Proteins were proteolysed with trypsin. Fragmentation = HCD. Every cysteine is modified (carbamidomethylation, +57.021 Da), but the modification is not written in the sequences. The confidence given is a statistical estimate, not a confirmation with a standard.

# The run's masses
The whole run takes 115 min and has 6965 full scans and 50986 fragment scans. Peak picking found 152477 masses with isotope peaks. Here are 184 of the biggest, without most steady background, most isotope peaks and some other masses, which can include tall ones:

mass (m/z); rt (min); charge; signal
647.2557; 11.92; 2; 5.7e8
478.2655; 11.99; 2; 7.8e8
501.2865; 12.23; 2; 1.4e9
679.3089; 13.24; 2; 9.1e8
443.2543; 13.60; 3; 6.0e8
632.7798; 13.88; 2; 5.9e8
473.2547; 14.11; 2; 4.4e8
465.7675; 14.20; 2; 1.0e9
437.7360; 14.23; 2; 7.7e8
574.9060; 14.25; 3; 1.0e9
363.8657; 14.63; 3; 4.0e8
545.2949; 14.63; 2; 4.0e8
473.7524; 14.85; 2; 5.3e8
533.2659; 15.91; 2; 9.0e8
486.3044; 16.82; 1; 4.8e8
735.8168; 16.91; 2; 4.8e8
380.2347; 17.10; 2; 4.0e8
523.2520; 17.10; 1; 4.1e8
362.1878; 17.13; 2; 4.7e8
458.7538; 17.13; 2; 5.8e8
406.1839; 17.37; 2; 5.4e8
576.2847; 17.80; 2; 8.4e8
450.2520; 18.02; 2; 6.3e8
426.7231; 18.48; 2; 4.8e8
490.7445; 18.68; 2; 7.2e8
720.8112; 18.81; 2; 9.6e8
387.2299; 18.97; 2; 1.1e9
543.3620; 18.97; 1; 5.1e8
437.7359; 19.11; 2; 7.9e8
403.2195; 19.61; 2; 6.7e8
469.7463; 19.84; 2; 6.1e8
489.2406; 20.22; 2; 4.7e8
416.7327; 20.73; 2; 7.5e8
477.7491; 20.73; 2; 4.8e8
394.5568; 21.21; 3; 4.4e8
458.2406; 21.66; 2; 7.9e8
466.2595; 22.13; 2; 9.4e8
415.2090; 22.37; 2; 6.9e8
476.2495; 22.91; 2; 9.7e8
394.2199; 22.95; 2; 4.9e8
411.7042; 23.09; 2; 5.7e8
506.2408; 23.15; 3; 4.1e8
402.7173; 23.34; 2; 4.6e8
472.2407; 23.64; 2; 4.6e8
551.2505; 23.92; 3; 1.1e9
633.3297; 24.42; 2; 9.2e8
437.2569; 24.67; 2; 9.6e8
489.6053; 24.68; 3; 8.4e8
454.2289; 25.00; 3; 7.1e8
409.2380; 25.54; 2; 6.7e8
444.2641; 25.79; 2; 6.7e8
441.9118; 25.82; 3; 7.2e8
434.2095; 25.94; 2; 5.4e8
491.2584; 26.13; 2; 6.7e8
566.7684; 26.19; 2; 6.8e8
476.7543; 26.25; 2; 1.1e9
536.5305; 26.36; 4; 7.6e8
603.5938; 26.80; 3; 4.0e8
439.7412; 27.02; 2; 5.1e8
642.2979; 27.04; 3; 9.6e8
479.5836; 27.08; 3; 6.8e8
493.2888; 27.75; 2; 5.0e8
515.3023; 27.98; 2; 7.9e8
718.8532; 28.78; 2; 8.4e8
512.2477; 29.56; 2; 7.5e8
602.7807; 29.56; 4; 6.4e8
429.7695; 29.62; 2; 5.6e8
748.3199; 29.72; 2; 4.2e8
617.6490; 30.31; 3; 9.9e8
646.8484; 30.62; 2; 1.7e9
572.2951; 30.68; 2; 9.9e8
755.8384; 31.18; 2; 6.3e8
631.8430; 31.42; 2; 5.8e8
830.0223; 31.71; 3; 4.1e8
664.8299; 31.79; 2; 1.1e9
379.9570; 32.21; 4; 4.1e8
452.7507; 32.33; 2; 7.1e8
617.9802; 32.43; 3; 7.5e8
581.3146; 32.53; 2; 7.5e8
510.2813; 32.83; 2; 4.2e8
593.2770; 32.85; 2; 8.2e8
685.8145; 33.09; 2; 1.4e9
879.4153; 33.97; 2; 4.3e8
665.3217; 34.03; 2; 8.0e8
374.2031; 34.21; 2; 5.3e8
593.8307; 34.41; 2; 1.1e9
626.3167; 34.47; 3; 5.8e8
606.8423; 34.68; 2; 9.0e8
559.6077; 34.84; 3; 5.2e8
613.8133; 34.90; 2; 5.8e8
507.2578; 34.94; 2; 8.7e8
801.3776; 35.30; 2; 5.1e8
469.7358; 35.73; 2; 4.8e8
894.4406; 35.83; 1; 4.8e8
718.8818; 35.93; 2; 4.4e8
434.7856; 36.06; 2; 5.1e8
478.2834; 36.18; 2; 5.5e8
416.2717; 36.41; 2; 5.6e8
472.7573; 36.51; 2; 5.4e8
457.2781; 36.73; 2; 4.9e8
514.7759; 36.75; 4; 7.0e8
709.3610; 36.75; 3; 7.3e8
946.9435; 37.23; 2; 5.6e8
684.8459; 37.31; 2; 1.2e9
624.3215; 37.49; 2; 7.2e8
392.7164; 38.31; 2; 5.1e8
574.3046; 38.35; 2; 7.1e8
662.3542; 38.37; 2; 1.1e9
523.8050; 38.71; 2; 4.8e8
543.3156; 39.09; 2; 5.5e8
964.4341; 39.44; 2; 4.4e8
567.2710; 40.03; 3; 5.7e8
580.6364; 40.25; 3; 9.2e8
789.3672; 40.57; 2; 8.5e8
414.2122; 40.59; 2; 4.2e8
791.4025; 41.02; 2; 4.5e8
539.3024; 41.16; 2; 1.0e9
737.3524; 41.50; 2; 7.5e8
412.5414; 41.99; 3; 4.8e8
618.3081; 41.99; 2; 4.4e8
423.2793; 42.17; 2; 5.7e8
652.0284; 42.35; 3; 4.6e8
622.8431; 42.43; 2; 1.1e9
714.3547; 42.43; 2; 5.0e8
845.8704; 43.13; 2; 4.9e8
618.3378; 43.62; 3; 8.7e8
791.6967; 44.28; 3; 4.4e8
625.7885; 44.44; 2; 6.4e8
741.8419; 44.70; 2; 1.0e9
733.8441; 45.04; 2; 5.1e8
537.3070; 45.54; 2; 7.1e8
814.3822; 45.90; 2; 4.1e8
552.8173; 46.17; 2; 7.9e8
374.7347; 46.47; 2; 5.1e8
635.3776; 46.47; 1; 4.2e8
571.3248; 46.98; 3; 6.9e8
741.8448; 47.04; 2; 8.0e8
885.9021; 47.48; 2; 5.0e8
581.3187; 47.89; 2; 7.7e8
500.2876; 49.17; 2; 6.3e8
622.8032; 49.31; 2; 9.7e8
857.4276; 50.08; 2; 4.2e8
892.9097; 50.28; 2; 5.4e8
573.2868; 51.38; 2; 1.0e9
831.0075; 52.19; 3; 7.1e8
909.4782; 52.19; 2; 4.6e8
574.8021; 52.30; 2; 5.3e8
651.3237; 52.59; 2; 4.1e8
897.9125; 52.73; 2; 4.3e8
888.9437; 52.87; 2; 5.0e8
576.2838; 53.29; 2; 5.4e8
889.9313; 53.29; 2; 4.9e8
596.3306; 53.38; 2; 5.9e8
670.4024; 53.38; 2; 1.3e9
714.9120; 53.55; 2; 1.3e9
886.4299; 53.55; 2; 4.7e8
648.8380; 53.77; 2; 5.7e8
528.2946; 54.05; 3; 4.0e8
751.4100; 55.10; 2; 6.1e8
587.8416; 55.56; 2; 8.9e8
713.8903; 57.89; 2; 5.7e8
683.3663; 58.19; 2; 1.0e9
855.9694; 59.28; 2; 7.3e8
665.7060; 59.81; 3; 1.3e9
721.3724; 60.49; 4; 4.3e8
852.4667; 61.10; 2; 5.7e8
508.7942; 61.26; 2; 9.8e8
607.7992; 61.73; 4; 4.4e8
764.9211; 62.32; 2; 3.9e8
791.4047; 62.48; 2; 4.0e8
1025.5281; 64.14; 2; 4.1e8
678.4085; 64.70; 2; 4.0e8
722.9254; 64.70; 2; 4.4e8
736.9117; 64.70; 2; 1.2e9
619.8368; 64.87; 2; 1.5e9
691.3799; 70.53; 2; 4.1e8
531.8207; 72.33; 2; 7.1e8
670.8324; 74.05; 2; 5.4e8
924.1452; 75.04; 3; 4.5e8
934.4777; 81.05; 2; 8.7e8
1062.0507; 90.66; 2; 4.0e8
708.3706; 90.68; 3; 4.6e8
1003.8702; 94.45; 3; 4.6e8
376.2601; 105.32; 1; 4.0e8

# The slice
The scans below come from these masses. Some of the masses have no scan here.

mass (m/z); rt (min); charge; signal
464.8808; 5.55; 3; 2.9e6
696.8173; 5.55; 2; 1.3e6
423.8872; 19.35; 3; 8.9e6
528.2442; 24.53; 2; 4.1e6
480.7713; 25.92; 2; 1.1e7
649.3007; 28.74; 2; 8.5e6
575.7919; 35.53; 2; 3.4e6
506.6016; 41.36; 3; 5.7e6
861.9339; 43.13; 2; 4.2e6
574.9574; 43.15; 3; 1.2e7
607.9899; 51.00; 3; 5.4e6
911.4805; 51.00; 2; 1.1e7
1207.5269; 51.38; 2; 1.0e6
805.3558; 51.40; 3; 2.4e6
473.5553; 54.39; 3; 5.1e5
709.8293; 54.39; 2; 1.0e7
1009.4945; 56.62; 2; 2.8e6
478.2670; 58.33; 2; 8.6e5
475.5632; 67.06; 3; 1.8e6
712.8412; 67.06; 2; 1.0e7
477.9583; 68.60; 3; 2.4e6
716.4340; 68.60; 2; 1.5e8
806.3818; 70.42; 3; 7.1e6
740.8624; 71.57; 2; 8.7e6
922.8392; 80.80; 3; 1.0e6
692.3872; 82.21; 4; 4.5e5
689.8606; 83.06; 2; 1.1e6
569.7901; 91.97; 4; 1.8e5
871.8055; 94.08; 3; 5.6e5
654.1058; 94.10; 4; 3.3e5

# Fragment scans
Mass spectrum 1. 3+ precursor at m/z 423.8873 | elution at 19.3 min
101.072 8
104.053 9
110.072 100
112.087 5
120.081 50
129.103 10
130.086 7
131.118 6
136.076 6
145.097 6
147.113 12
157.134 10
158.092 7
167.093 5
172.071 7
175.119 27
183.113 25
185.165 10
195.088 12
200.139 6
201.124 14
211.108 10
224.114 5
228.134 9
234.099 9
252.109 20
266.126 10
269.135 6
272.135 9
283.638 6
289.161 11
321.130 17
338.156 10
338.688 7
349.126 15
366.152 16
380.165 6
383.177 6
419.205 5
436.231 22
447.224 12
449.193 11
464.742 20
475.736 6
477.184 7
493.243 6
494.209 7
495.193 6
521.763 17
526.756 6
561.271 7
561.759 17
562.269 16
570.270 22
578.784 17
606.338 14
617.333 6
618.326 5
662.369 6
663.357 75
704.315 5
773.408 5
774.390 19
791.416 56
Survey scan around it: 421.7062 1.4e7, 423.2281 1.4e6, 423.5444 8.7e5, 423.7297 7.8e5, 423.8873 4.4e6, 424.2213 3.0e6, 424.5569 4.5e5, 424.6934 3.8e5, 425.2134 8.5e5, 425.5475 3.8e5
Candidates:
  LNGGHQGGLFNR - 0.99
Marked peaks:
  101.07 imm(Q)
  110.07 imm(H)
  112.09 imm(R-NH3)
  120.08 imm(F)
  158.09 y1-NH3
  167.09 int. GH-CO
  172.07 int. NG
  175.12 y1
  195.09 int. GH
  200.14 a2
  211.11 b2-NH3
  228.13 b2
  252.11 int. GGH
  266.13 int. HQ
  272.14 y2-NH3
  289.16 y2
  366.15 int. NGGH
  380.17 int. GGHQ
  419.21 y3-NH3
  436.23 y3
  464.74 y8++
  521.76 y10++
  570.27 y11-NH3++
  578.78 y11++
  606.34 y5
  663.36 y6
  704.32 b8-NH3
  774.39 y7-NH3
  791.42 y7

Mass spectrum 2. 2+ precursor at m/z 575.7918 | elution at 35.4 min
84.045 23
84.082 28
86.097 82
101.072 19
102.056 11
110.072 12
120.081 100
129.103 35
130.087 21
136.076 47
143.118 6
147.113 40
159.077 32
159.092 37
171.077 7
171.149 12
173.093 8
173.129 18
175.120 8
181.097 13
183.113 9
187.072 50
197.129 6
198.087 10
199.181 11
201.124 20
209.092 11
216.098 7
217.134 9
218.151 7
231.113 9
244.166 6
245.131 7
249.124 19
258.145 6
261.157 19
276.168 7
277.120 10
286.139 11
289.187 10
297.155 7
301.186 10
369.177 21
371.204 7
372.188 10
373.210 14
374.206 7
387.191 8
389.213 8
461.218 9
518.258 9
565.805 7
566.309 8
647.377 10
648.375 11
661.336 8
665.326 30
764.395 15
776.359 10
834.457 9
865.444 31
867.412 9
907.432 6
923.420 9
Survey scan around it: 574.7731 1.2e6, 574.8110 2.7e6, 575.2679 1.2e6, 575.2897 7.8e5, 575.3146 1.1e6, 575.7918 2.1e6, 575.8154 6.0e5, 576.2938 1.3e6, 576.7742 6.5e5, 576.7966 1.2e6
Candidates:
  DAVTVFEQNK - 0.99
Marked peaks:
  84.05 imm(E-H2O)
  84.08 imm(K-NH3)
  101.07 imm(Q)
  102.06 imm(E)
  120.08 imm(F)
  129.10 y1-H2O
  130.09 y1-NH3
  147.11 y1
  159.08 a2
  187.07 b2
  258.15 a3
  261.16 y2
  286.14 b3
  369.18 b4-H2O
  371.20 y3-H2O
  372.19 y3-NH3
  387.19 b4
  389.21 y3
  518.26 y4
  665.33 y5
  764.40 y6
  865.44 y7

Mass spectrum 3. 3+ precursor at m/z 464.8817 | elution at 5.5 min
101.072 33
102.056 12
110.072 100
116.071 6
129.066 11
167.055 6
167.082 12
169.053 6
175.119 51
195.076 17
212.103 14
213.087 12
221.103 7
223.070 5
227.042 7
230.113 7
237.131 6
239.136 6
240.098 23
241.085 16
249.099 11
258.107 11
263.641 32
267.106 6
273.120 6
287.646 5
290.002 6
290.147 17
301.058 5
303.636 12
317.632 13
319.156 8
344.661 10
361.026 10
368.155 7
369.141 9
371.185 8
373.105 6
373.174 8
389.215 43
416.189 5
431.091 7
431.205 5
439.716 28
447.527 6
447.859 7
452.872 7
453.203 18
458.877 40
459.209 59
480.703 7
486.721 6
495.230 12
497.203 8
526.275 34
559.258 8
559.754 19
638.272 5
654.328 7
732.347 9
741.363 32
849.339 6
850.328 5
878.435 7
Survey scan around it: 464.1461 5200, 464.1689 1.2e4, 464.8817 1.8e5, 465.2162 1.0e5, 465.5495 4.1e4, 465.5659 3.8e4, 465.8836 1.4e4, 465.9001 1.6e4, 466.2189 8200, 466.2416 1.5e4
Candidates:
  QEQEHSQHVDR - 0.99
Marked peaks:
  101.07 a1
  102.06 imm(E)
  110.07 imm(H)
  175.12 y1
  230.11 a2
  240.10 b2-H2O
  241.09 b2-NH3
  258.11 b2
  263.64 y4++
  273.12 y2-NH3
  290.15 y2
  317.63 b5-H2O++
  319.16 y5-NH3++
  368.16 b3-H2O
  369.14 b3-NH3
  371.19 y6++
  389.22 y3
  431.21 y7-NH3++
  439.72 y7++
  458.88 prec-H2O+++
  459.21 prec-NH3+++
  495.23 y8-H2O++
  497.20 b4-H2O
  526.28 y4
  559.26 y9-H2O++
  559.75 y9-NH3++
  654.33 y5
  741.36 y6
  850.33 b7-NH3

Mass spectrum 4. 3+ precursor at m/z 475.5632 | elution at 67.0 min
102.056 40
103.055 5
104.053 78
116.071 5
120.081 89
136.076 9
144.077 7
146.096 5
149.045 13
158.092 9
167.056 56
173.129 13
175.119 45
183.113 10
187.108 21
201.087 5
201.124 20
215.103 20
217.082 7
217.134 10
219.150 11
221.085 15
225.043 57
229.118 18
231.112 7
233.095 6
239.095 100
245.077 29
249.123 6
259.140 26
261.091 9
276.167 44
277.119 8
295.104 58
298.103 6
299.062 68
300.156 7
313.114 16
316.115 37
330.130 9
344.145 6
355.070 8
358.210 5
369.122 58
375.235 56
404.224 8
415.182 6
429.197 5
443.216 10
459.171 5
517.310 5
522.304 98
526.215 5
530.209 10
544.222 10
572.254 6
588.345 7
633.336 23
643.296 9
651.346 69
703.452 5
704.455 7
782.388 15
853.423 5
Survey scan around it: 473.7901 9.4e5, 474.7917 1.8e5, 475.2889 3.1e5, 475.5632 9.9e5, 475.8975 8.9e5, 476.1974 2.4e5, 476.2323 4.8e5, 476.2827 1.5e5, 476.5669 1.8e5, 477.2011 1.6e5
Candidates:
  LDVDEAMEFVTR - 0.99
Marked peaks:
  102.06 imm(E)
  104.05 imm(M)
  120.08 imm(F)
  158.09 y1-NH3
  175.12 y1
  187.11 int. DV-CO
  201.09 int. EA
  201.12 a2
  215.10 int. DV
  217.08 int. DE-CO
  229.12 b2
  233.10 int. ME-CO
  245.08 int. DE
  249.12 int. EF-CO
  259.14 y2-NH3
  261.09 int. ME
  276.17 y2
  277.12 int. EF
  298.10 int. DEA-H2O
  316.12 int. DEA
  330.13 int. DVD
  344.15 int. VDE
  358.21 y3-NH3
  375.24 y3
  415.18 int. VDEA
  443.22 b4
  459.17 int. DVDE
  522.30 y4
  572.25 b5
  633.34 y5-H2O
  643.30 b6
  651.35 y5
  782.39 y6
  853.42 y7

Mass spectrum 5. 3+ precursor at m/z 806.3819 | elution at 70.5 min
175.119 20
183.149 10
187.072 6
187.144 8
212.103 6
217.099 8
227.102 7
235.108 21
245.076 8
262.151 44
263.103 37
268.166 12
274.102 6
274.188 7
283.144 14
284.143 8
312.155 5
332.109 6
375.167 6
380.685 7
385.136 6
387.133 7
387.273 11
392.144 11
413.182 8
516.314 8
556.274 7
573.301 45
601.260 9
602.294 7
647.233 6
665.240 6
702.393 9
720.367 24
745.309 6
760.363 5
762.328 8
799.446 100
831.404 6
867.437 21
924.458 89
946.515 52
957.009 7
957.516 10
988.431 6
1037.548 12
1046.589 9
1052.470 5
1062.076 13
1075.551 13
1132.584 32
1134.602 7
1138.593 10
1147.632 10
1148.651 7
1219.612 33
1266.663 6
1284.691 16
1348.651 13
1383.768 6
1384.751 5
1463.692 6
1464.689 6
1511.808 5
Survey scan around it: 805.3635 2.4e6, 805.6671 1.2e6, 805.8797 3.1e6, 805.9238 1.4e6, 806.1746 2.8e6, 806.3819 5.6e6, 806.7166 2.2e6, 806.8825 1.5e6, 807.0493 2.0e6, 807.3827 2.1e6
Candidates:
  ATIANMCPEYGATIGFFPVDSR - 0.99
Marked peaks:
  175.12 y1
  262.15 y2
  268.17 b3-H2O
  312.16 int. PVD
  387.13 int. CPE
  556.27 y5-NH3
  573.30 y5
  602.29 b6
  720.37 y6
  745.31 b7-NH3
  762.33 b7
  867.44 y7
  924.46 y8
  988.43 b9
  1037.55 y9
  1138.59 y10
  1266.66 y12

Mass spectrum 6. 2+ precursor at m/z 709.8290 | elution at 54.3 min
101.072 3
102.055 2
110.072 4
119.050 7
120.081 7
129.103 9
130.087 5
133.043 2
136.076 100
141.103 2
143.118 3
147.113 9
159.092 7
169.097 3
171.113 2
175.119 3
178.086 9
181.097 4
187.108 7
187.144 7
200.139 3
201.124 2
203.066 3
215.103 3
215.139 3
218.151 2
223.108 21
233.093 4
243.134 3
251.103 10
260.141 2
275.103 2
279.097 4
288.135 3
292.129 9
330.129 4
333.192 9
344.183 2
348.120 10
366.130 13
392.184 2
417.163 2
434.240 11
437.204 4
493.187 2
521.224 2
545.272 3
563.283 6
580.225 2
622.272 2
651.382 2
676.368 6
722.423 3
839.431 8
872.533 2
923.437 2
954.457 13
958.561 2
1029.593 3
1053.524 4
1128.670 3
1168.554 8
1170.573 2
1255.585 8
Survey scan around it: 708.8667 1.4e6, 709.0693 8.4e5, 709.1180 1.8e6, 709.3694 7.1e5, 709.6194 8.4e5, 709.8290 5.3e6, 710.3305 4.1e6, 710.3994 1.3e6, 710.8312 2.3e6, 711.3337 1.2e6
Candidates:
  YSDVDYLETWK - 0.99
Marked peaks:
  102.06 imm(E)
  129.10 y1-H2O
  130.09 y1-NH3
  136.08 imm(Y)
  147.11 y1
  159.09 imm(W)
  187.11 int. DV-CO
  203.07 int. SD
  215.10 int. DV
  215.14 int. LE-CO
  223.11 a2
  233.09 b2-H2O
  243.13 int. LE
  251.10 b2
  260.14 int. TW-CO
  279.10 int. DY
  288.14 int. TW
  330.13 int. DVD
  333.19 y2
  344.18 int. LET
  348.12 b3-H2O
  366.13 b3
  392.18 int. DYL
  417.16 int. SDVD
  434.24 y3
  521.22 int. DYLE
  545.27 y4-H2O
  563.28 y4
  580.23 b5
  676.37 y5
  839.43 y6
  954.46 y7
  1053.52 y8
  1168.55 y9
  1255.59 y10

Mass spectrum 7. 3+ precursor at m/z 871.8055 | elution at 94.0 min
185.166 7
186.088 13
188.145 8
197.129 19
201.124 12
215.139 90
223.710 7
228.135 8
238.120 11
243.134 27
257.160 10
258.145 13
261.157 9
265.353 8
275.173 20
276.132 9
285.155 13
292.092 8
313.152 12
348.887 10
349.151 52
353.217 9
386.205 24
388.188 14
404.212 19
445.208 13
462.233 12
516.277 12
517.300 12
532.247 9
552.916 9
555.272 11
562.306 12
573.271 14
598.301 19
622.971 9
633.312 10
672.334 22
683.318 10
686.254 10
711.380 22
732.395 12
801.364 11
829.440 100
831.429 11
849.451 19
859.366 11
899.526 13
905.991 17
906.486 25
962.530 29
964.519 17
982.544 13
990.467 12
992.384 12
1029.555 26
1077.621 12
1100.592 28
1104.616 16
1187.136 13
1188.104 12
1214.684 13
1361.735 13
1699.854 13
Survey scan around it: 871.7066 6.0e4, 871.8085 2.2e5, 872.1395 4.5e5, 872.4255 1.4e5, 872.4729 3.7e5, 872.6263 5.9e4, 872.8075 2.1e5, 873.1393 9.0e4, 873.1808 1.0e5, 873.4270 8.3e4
Candidates:
  ELYGQVIIAFEHLASLPGSAIEQK - 0.99
Marked peaks:
  186.09 int. GQ
  201.12 int. SL
  215.14 a2
  228.14 int. QV
  243.13 b2
  257.16 y2-H2O
  258.15 y2-NH3
  275.17 y2
  285.16 int. GQV
  313.15 int. PGSA
  349.15 int. YGQ
  386.21 y3-H2O
  388.19 b3-H2O
  404.21 y3
  445.21 b4-H2O
  462.23 int. LYGQ
  517.30 y4
  573.27 b5-H2O
  672.33 b6-H2O
  732.40 y7
  829.44 y8
  849.45 y16++
  905.99 y17++
  906.49 y17++ isotope
  962.53 y18++
  1029.56 y10
  1100.59 y11
  1104.62 y21++

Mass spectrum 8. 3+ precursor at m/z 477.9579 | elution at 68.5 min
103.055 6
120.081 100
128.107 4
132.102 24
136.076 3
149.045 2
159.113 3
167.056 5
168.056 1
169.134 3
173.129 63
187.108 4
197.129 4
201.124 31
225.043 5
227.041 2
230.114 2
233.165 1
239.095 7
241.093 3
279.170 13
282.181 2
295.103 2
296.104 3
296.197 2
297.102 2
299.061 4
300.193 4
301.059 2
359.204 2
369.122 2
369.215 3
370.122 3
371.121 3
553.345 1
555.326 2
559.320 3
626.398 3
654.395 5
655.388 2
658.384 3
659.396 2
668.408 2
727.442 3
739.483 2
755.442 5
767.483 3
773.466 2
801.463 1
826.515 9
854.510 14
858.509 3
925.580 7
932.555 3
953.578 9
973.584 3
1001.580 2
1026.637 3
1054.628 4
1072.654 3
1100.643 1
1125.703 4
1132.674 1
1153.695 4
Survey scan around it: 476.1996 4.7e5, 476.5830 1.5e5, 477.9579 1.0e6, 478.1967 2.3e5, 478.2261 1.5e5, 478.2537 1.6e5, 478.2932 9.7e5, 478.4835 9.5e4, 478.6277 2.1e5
Candidates:
  SIVSLTTRPVVFL - 0.99
Marked peaks:
  120.08 imm(F)
  132.10 y1
  159.11 int. VS-CO
  169.13 int. PV-CO
  173.13 a2
  187.11 int. VS
  197.13 int. PV
  201.12 b2
  279.17 y2
  282.18 b3-H2O
  296.20 int. PVV
  300.19 b3
  359.20 int. TTR
  369.22 b4-H2O
  858.51 b8
  932.56 y8
  1026.64 a10
  1054.63 b10
  1125.70 a11
  1132.67 y10
  1153.70 b11

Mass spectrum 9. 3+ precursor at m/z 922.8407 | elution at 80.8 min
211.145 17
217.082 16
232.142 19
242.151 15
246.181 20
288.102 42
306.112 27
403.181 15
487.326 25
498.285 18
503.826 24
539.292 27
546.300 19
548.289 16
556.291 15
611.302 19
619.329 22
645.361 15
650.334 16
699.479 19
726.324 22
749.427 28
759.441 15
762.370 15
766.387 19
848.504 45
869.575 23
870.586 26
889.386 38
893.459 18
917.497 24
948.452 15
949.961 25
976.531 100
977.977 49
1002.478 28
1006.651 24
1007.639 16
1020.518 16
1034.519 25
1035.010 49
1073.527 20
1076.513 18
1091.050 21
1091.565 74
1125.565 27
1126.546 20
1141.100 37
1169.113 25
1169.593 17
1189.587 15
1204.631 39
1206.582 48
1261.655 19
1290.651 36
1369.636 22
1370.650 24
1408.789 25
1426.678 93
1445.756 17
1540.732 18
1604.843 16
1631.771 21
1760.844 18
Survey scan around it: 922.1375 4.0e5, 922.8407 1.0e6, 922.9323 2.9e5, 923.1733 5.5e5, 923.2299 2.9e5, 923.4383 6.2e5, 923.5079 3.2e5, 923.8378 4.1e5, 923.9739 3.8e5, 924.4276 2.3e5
Candidates:
  RPEGVPLVFESFSWEHGILVGALVK - 0.99
Marked peaks:
  242.15 int. GAL
  246.18 y2
  487.33 y5
  498.29 b9++
  503.83 y10++
  539.29 b5
  619.33 b6-NH3
  699.48 y7
  749.43 b7
  848.50 b8
  869.58 y9
  977.98 b17++
  1006.65 y10
  1034.52 b18++
  1091.05 b19++
  1169.11 b21++
  1204.63 b22++
  1408.79 y13
  1445.76 b13
  1760.84 b15

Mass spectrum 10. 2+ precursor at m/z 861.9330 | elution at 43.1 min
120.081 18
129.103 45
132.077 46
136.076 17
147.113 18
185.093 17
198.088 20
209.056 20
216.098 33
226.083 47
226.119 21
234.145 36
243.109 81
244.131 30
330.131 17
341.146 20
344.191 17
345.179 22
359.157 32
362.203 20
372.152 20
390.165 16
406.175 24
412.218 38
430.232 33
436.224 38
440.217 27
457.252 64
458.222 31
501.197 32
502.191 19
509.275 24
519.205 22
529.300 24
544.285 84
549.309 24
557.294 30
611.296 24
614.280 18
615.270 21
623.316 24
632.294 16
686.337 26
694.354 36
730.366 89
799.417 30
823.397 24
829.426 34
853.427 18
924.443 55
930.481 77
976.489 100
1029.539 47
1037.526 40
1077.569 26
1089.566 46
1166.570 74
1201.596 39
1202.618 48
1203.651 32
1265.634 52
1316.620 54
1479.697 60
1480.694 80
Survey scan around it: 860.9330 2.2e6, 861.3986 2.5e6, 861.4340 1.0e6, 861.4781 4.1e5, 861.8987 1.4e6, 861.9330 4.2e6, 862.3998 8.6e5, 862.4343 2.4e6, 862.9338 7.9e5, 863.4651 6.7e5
Candidates:
  KDDVVELTEANFQSK - 0.99
Marked peaks:
  120.08 imm(F)
  129.10 y1-H2O
  147.11 y1
  226.12 b2-H2O
  234.15 y2
  244.13 b2
  330.13 int. DDV
  341.15 b3-H2O
  344.19 y3-H2O
  345.18 y3-NH3
  359.16 b3
  362.20 y3
  430.23 a4
  440.22 b4-H2O
  458.22 b4
  509.28 y4
  529.30 a5
  557.29 b5
  623.32 y5
  686.34 b6
  694.35 y6
  799.42 b7
  823.40 y7
  853.43 prec-NH3++
  924.44 y8
  1037.53 y9
  1166.57 y10
  1265.63 y11
Further peaks fit a co-eluting peptide: NQYDGDVTVWSPQGR (2+), giving b2 243.11, b3 406.18, y4 457.25, y5 544.29, y6 730.37, y8 930.48, y11 1201.60, y12 1316.62, y13 1479.70

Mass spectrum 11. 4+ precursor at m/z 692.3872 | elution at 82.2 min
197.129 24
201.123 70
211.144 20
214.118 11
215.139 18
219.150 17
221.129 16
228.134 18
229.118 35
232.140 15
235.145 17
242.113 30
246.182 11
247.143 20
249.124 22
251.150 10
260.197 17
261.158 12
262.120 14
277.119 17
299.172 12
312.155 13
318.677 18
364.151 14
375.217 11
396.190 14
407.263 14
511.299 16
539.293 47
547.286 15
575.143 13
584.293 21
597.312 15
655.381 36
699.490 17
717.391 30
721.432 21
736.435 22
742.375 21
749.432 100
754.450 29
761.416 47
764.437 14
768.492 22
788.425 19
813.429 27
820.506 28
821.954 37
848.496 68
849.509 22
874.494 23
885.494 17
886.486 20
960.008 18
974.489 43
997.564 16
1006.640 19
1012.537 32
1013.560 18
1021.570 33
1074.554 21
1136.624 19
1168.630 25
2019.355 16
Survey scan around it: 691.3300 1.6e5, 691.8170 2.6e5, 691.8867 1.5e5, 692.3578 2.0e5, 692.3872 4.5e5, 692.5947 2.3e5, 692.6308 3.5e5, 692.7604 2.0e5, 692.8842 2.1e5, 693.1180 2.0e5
Same neutral mass as scan 9, in a different charge state. Shared peaks include scan 9's b5, b7, b8, y2 and y10.
Candidates:
  RPEGVPLVFESFSWEHGILVGALVK - 0.90
Marked peaks:
  228.13 int. VGA
  246.18 y2
  318.68 b6++
  364.15 int. FES
  375.22 b7++
  511.30 a5
  539.29 b5
  597.31 b11-H2O++
  721.43 a7
  749.43 b7
  813.43 y15-NH3++
  820.51 a8
  821.95 y15++
  848.50 b8
  886.49 y16++
  960.01 y17++
  1006.64 y10

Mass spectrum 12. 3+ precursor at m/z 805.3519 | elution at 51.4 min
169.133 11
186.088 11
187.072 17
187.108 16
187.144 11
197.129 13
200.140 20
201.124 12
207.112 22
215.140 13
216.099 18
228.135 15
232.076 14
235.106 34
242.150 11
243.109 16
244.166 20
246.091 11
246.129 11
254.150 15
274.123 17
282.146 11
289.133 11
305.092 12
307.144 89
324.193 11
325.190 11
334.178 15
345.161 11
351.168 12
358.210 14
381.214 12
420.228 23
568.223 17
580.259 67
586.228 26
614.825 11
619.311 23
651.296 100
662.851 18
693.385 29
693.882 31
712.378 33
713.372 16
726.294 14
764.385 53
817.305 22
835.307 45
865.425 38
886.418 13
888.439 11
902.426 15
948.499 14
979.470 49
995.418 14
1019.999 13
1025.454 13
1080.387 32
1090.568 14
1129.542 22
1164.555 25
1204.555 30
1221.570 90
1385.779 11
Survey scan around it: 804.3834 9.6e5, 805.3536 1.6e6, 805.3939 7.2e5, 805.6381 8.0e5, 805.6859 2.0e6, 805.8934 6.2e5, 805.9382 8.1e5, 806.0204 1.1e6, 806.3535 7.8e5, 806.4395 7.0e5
Candidates:
  EGICGSCAMNIGGQNTLACICK - 0.99
Marked peaks:
  186.09 int. GQ
  187.07 b2
  187.14 int. TL-CO
  197.13 int. TL-H2O
  200.14 int. NI-CO
  215.14 int. TL
  216.10 int. NT
  228.14 int. NI
  232.08 int. CA
  243.11 int. QN
  246.09 int. MN
  246.13 int. IC-CO
  274.12 int. IC
  282.15 b3-H2O
  289.13 y2-H2O
  305.09 int. CGS
  307.14 y2
  345.16 int. LAC
  420.23 y3
  580.26 y4
  586.23 b6-H2O
  651.30 y5
  764.39 y6
  817.31 b8-H2O
  835.31 b8
  865.43 y7
  979.47 y8
  1080.39 b10
  1164.56 y10
  1204.56 y11-NH3
  1221.57 y11

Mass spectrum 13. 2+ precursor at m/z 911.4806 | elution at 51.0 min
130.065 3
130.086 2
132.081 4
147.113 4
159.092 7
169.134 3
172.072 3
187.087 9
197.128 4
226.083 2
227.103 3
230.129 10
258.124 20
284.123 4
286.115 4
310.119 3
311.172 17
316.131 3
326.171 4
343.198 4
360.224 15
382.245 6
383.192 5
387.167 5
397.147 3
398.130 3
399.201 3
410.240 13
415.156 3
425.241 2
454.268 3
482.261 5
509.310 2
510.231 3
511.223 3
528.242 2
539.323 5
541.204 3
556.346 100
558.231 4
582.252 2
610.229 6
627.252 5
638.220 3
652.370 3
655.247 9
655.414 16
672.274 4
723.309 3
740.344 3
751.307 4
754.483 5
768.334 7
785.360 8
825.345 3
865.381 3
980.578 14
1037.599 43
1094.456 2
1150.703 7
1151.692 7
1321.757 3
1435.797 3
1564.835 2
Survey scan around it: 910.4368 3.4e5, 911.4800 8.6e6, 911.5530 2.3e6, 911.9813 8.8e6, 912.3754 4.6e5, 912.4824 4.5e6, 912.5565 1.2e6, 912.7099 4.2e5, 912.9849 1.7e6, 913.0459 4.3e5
Candidates:
  AWENGNIGPEVVPVNVK - 0.99
Marked peaks:
  130.09 y1-NH3
  147.11 y1
  159.09 imm(W)
  169.13 int. VP-CO
  172.07 int. NG
  197.13 int. VP
  227.10 int. PE
  230.13 a2
  258.12 b2
  284.12 int. GPE
  286.12 int. NGN
  311.17 int. PVN
  316.13 int. WE
  326.17 int. PEV
  343.20 y3-NH3
  360.22 y3
  383.19 int. GPEV
  387.17 b3
  399.20 int. NGNI
  410.24 int. VPVN
  415.16 int. ENGN
  425.24 int. PEVV
  539.32 y5-NH3
  541.20 b5-NH3
  556.35 y5
  558.23 b5
  652.37 y13-H2O++
  655.25 b6-NH3
  655.41 y6
  672.27 b6
  754.48 y7
  768.33 b7-NH3
  785.36 b7
  825.35 b8-NH3
  980.58 y9
  1037.60 y10
  1321.76 y13
  1435.80 y14
  1564.84 y15

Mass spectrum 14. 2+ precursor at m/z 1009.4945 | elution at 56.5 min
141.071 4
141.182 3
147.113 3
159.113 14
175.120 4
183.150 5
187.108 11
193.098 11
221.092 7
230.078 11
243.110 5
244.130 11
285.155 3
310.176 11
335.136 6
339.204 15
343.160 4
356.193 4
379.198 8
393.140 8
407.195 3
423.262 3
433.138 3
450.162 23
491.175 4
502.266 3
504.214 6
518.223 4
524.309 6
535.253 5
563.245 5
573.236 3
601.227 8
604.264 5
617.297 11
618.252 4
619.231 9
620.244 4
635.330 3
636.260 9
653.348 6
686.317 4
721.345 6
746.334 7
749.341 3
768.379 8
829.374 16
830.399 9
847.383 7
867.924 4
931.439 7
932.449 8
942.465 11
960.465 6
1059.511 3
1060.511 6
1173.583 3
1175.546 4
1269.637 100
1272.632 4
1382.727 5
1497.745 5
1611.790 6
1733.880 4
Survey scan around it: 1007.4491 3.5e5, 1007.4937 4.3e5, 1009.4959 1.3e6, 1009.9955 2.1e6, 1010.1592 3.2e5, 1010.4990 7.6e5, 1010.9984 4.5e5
Candidates:
  SVGYNDIPLQYDETIYK - 0.99
Marked peaks:
  147.11 y1
  159.11 a2
  187.11 b2
  193.10 int. GY-CO
  221.09 int. GY
  230.08 int. ND
  244.13 b3
  310.18 y2
  335.14 int. GYN
  339.20 int. PLQ
  343.16 int. NDI
  379.20 a4
  393.14 int. YND
  407.20 b4
  423.26 y3
  450.16 int. GYND
  502.27 int. PLQY
  504.21 b5-NH3
  524.31 y4
  617.30 int. PLQYD
  618.25 b6-H2O
  619.23 b6-NH3
  635.33 y10++
  636.26 b6
  653.35 y5
  746.33 int. PLQYDE
  749.34 b7
  768.38 y6
  829.37 b8-NH3
  931.44 y7
  932.45 y7 isotope
  942.47 b9-NH3
  1059.51 y8
  1269.64 y10
  1382.73 y11
  1497.75 y12
  1611.79 y13

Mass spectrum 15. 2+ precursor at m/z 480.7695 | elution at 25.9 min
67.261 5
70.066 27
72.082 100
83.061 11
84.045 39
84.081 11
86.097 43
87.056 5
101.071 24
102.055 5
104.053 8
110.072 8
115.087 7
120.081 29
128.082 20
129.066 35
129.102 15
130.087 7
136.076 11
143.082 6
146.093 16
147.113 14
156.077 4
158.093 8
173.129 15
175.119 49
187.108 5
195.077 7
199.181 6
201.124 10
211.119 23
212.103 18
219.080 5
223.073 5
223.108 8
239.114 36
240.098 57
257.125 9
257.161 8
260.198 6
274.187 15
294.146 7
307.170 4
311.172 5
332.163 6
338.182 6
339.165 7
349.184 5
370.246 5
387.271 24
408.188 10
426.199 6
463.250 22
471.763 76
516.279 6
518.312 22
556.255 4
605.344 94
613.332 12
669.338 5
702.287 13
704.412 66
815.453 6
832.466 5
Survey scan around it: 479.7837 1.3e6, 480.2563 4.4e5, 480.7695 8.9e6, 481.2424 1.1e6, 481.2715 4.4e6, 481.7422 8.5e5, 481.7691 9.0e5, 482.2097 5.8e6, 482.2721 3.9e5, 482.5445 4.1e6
Candidates:
  QQVSMLVR - 0.99
Marked peaks:
  72.08 imm(V)
  84.05 imm(Q-NH3)
  86.10 imm(L/I)
  101.07 a1
  104.05 imm(M)
  158.09 y1-NH3
  175.12 y1
  187.11 int. VS
  219.08 int. SM
  239.11 b2-H2O
  240.10 b2-NH3
  257.13 b2
  257.16 y2-NH3
  274.19 y2
  332.16 int. SML
  338.18 b3-H2O
  339.17 b3-NH3
  370.25 y3-NH3
  387.27 y3
  426.20 b4-NH3
  471.76 prec-H2O++
  518.31 y4
  556.26 b5-H2O
  605.34 y5
  669.34 b6-H2O
  704.41 y6
  832.47 y7

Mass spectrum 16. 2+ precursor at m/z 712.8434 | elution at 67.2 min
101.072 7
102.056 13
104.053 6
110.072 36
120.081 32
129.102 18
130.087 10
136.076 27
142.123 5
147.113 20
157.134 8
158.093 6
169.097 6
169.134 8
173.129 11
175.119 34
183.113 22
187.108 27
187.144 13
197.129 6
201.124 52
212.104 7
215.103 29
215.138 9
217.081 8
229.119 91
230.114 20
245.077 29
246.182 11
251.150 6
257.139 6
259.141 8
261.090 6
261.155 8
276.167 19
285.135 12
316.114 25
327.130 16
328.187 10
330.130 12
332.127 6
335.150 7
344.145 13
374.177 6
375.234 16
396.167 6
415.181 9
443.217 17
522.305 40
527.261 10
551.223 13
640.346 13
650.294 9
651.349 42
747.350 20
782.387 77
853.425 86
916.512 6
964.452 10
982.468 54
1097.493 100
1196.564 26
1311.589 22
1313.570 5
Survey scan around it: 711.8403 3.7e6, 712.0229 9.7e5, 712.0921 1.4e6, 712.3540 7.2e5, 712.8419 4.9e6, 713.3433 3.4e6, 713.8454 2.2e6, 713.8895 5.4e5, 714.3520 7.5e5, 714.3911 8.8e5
The same neutral mass as scan 4, in a different charge state and at about the same time. The peaks in common include that scan's b4, y1, y2, y3, y4, y5, y6 and y7.
Candidates:
  LDVDEAMEFVTR - 0.99
Marked peaks:
  102.06 imm(E)
  104.05 imm(M)
  120.08 imm(F)
  158.09 y1-NH3
  175.12 y1
  187.11 int. DV-CO
  201.12 a2
  215.10 int. DV
  217.08 int. DE-CO
  229.12 b2
  245.08 int. DE
  259.14 y2-NH3
  261.09 int. ME
  276.17 y2
  316.11 int. DEA
  328.19 b3
  330.13 int. DVD
  332.13 int. EAM
  344.15 int. VDE
  375.23 y3
  415.18 int. VDEA
  443.22 b4
  522.31 y4
  651.35 y5
  782.39 y6
  853.43 y7
  964.45 y8-H2O
  982.47 y8
  1097.49 y9
  1196.56 y10
  1311.59 y11

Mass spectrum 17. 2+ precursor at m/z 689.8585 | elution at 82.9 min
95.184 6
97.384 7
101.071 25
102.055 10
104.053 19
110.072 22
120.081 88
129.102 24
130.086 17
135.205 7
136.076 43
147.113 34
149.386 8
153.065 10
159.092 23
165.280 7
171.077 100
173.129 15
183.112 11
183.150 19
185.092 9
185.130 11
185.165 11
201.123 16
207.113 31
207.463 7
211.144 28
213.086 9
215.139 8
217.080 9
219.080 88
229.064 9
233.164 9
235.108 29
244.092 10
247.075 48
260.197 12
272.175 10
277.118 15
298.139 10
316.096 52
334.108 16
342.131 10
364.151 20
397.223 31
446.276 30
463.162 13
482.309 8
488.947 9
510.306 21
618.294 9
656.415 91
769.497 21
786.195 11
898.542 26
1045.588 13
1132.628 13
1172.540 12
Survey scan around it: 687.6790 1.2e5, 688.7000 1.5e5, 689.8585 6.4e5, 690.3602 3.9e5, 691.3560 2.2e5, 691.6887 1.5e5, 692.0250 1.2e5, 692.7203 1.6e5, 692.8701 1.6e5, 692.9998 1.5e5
Candidates:
  DMSFEIPIWLK - 0.99
Marked peaks:
  102.06 imm(E)
  104.05 imm(M)
  120.08 imm(F)
  129.10 y1-H2O
  130.09 y1-NH3
  147.11 y1
  159.09 imm(W)
  183.15 int. IP-CO
  207.11 int. SF-CO
  211.14 int. IP
  219.08 a2
  229.06 b2-H2O
  235.11 int. SF
  247.08 b2
  260.20 y2
  277.12 int. FE
  316.10 b3-H2O
  334.11 b3
  364.15 int. SFE
  397.22 int. PIW
  446.28 y3
  463.16 b4-H2O
  510.31 int. IPIW
  656.42 y5
  769.50 y6
  898.54 y7
  1132.63 y9

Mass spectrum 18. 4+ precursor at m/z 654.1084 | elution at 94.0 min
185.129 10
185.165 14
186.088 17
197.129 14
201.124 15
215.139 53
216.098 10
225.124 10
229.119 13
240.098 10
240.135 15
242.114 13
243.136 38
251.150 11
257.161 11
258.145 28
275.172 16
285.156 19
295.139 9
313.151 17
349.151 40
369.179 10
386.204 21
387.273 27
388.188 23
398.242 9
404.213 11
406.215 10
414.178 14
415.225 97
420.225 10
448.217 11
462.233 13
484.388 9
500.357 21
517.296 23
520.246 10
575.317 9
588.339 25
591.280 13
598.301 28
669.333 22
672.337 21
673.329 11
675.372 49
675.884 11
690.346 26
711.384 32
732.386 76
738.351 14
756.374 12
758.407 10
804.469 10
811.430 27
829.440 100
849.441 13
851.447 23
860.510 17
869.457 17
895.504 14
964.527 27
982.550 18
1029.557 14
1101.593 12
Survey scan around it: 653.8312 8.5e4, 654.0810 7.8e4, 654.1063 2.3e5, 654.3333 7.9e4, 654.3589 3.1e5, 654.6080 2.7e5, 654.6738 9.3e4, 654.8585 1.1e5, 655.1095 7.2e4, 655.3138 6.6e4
Same neutral mass as scan 7, in a different charge state and at about the same time. Shared peaks include scan 7's b2, y2, y3, y4, y7, y8, y10 and y16++.
Candidates:
  ELYGQVIIAFEHLASLPGSAIEQK - 0.99
Marked peaks:
  185.13 int. IA
  186.09 int. GQ
  201.12 int. SL
  215.14 a2
  216.10 int. GSA
  225.12 b2-H2O
  242.11 int. PGS
  243.14 b2
  251.15 int. HL
  257.16 y2-H2O
  258.15 y2-NH3
  275.17 y2
  285.16 int. GQV
  313.15 int. PGSA
  349.15 int. YGQ
  386.20 y3-H2O
  388.19 b3-H2O
  398.24 int. GQVI
  404.21 y3
  406.22 y8-H2O++
  414.18 int. FEH
  415.23 y8++
  448.22 int. YGQV
  462.23 int. LYGQ
  517.30 y4
  588.34 y5
  591.28 b5
  672.34 b6-H2O
  673.33 b6-NH3
  675.37 y6
  675.88 y13++
  690.35 b6
  732.39 y7
  811.43 y8-H2O
  829.44 y8
  849.44 y16++
  1029.56 y10

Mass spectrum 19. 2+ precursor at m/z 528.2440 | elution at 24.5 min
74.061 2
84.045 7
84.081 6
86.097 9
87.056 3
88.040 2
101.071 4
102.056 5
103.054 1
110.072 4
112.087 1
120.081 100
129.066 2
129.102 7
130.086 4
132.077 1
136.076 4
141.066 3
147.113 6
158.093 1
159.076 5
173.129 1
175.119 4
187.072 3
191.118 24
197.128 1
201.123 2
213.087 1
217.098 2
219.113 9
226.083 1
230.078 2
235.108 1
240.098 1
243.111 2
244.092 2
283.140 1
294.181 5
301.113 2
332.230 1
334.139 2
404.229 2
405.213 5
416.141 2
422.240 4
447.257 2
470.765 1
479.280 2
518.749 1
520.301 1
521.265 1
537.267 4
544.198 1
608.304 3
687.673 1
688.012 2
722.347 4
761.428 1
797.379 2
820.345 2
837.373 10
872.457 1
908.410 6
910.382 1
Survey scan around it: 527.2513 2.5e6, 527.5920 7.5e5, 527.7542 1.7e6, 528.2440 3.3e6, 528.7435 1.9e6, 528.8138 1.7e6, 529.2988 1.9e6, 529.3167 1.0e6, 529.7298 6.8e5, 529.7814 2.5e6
Candidates:
  FADNADQFK - 0.99
Marked peaks:
  84.05 imm(Q-NH3)
  84.08 imm(K-NH3)
  87.06 imm(N)
  88.04 imm(D)
  101.07 imm(Q)
  120.08 imm(F)
  129.10 y1-H2O
  130.09 y1-NH3
  147.11 y1
  159.08 int. AD-CO
  187.07 int. AD
  191.12 a2
  219.11 b2
  230.08 int. DN
  244.09 int. DQ
  294.18 y2
  301.11 int. ADN
  334.14 b3
  404.23 y3-H2O
  405.21 y3-NH3
  416.14 int. DNAD
  422.24 y3
  537.27 y4
  608.30 y5
  722.35 y6
  820.35 y7-NH3
  837.37 y7
  908.41 y8

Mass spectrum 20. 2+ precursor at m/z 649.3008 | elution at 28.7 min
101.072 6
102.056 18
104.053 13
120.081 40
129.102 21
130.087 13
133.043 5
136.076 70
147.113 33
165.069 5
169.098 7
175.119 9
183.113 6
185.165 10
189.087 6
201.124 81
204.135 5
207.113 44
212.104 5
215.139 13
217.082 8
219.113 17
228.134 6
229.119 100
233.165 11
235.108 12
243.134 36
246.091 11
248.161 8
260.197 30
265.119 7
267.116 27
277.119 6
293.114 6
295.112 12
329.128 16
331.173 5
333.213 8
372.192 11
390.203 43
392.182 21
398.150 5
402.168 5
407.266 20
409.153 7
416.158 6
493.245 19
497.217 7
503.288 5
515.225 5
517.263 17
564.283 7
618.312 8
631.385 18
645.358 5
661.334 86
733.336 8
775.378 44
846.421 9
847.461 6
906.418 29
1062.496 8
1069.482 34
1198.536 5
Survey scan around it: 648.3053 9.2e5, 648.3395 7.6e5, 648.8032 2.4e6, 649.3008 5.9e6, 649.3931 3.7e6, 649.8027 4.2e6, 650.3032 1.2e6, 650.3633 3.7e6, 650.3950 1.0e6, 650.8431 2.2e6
Candidates:
  VEYMNPACSVK - 0.99
Marked peaks:
  102.06 imm(E)
  104.05 imm(M)
  129.10 y1-H2O
  130.09 y1-NH3
  133.04 imm(C(cam))
  136.08 imm(Y)
  147.11 y1
  169.10 int. PA
  201.12 a2
  212.10 int. NP
  229.12 b2
  246.09 int. MN
  265.12 int. EY-CO
  267.12 int. YM-CO
  293.11 int. EY
  295.11 int. YM
  329.13 int. PAC
  331.17 y6++
  333.21 y3
  392.18 b3
  409.15 int. YMN
  416.16 int. PACS
  493.25 y4
  564.28 y5
  661.33 y6
  775.38 y7
  906.42 y8
  1069.48 y9
  1198.54 y10

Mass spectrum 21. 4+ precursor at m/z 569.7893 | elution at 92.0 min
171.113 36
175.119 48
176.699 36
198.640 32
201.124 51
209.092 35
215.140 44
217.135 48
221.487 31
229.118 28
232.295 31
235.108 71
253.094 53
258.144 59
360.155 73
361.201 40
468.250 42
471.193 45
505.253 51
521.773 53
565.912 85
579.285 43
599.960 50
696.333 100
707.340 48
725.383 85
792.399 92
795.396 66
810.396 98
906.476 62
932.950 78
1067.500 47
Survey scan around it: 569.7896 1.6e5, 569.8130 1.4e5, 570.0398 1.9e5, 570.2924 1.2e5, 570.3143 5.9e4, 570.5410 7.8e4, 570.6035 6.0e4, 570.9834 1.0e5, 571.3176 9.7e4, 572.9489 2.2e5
Candidates:
  GLIEPFDISFDHIFHFWR - 0.90
Marked peaks:
  171.11 b2
  175.12 y1
  360.16 int. PFD
  361.20 y2
  521.77 y7++
  579.29 y8++
  696.33 y10++
  707.34 int. PFDISF
  792.40 y5
  810.40 y12++

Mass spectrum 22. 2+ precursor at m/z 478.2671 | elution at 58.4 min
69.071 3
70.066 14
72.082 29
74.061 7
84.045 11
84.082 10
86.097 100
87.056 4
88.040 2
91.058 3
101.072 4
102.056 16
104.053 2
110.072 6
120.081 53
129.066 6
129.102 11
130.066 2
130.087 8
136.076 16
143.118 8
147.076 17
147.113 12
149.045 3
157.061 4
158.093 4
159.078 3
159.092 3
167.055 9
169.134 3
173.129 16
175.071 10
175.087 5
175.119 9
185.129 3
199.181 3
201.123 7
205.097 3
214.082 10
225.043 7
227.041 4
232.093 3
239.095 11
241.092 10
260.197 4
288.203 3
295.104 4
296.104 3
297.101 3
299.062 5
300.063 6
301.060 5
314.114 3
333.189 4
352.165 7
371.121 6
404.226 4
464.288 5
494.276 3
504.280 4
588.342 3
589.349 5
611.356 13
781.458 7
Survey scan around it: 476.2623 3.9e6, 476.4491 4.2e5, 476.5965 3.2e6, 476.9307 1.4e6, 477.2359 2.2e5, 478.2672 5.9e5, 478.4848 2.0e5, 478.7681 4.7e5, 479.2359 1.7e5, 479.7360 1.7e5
Candidates:
  SSGIFGFIK - 0.99
Marked peaks:
  84.08 imm(K-NH3)
  86.10 imm(L/I)
  120.08 imm(F)
  129.10 y1-H2O
  130.09 y1-NH3
  147.08 a2
  147.11 y1
  157.06 b2-H2O
  175.07 b2
  205.10 int. FG
  214.08 b3-H2O
  232.09 b3
  260.20 y2
  352.17 int. FGF
  464.29 y4
  611.36 y5
  781.46 y7

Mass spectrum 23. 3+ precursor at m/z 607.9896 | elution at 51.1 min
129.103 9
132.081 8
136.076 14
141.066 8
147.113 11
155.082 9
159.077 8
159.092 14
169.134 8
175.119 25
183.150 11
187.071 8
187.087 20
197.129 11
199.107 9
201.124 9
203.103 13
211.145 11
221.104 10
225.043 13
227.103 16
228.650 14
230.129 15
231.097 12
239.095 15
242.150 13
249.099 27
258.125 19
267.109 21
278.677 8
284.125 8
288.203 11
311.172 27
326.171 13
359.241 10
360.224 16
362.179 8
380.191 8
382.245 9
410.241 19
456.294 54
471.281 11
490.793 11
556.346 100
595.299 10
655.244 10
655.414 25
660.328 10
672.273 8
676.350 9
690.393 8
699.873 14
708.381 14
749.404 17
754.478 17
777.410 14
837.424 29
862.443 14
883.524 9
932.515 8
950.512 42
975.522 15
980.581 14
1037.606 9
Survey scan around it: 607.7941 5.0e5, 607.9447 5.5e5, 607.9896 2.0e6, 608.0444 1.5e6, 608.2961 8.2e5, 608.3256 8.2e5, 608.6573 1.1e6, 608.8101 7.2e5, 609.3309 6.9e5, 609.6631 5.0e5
The same neutral mass as scan 13, at another charge and at about the same time. Shared peaks include that scan's b6, y1, y3, y5, y6, y7, y9 and y10.
Candidates:
  AWENGNIGPEVVPVNVK - 0.99
Marked peaks:
  129.10 y1-H2O
  147.11 y1
  159.09 imm(W)
  230.13 a2
  258.13 b2
  278.68 y5++
  284.13 int. GPE
  311.17 int. PVN
  326.17 int. PEV
  360.22 y3
  410.24 int. VPVN
  490.79 y9++
  556.35 y5
  655.24 b6-NH3
  655.41 y6
  672.27 b6
  754.48 y7
  883.52 y8
  980.58 y9
  1037.61 y10
Further peaks fit a co-eluting peptide: EHLELFWSR (2+), giving y1 175.12, b2 267.11, b3 380.19, y4 595.30, y5 708.38, y6 837.42, y7 950.51

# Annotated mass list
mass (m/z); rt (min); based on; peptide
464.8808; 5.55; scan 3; QEQEHSQHVDR
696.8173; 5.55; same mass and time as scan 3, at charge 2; QEQEHSQHVDR
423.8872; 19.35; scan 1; LNGGHQGGLFNR
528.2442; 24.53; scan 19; FADNADQFK
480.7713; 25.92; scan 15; QQVSMLVR
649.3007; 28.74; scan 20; VEYMNPACSVK
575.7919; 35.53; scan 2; DAVTVFEQNK
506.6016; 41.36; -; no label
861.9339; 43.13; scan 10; KDDVVELTEANFQSK
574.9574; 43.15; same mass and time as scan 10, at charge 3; KDDVVELTEANFQSK
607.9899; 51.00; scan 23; AWENGNIGPEVVPVNVK
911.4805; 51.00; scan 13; AWENGNIGPEVVPVNVK
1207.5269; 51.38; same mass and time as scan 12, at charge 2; EGICGSCAMNIGGQNTLACICK
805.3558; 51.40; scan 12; EGICGSCAMNIGGQNTLACICK
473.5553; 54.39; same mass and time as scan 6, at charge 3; YSDVDYLETWK
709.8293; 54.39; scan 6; YSDVDYLETWK
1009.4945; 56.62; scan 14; SVGYNDIPLQYDETIYK
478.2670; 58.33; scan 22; SSGIFGFIK
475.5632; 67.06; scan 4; LDVDEAMEFVTR
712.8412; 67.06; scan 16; LDVDEAMEFVTR
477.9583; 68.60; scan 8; SIVSLTTRPVVFL
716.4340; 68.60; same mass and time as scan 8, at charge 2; SIVSLTTRPVVFL
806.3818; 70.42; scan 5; ATIANMCPEYGATIGFFPVDSR
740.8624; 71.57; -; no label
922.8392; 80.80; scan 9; RPEGVPLVFESFSWEHGILVGALVK
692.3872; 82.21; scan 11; RPEGVPLVFESFSWEHGILVGALVK
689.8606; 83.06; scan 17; DMSFEIPIWLK
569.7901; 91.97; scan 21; GLIEPFDISFDHIFHFWR
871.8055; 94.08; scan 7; ELYGQVIIAFEHLASLPGSAIEQK
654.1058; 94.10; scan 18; ELYGQVIIAFEHLASLPGSAIEQK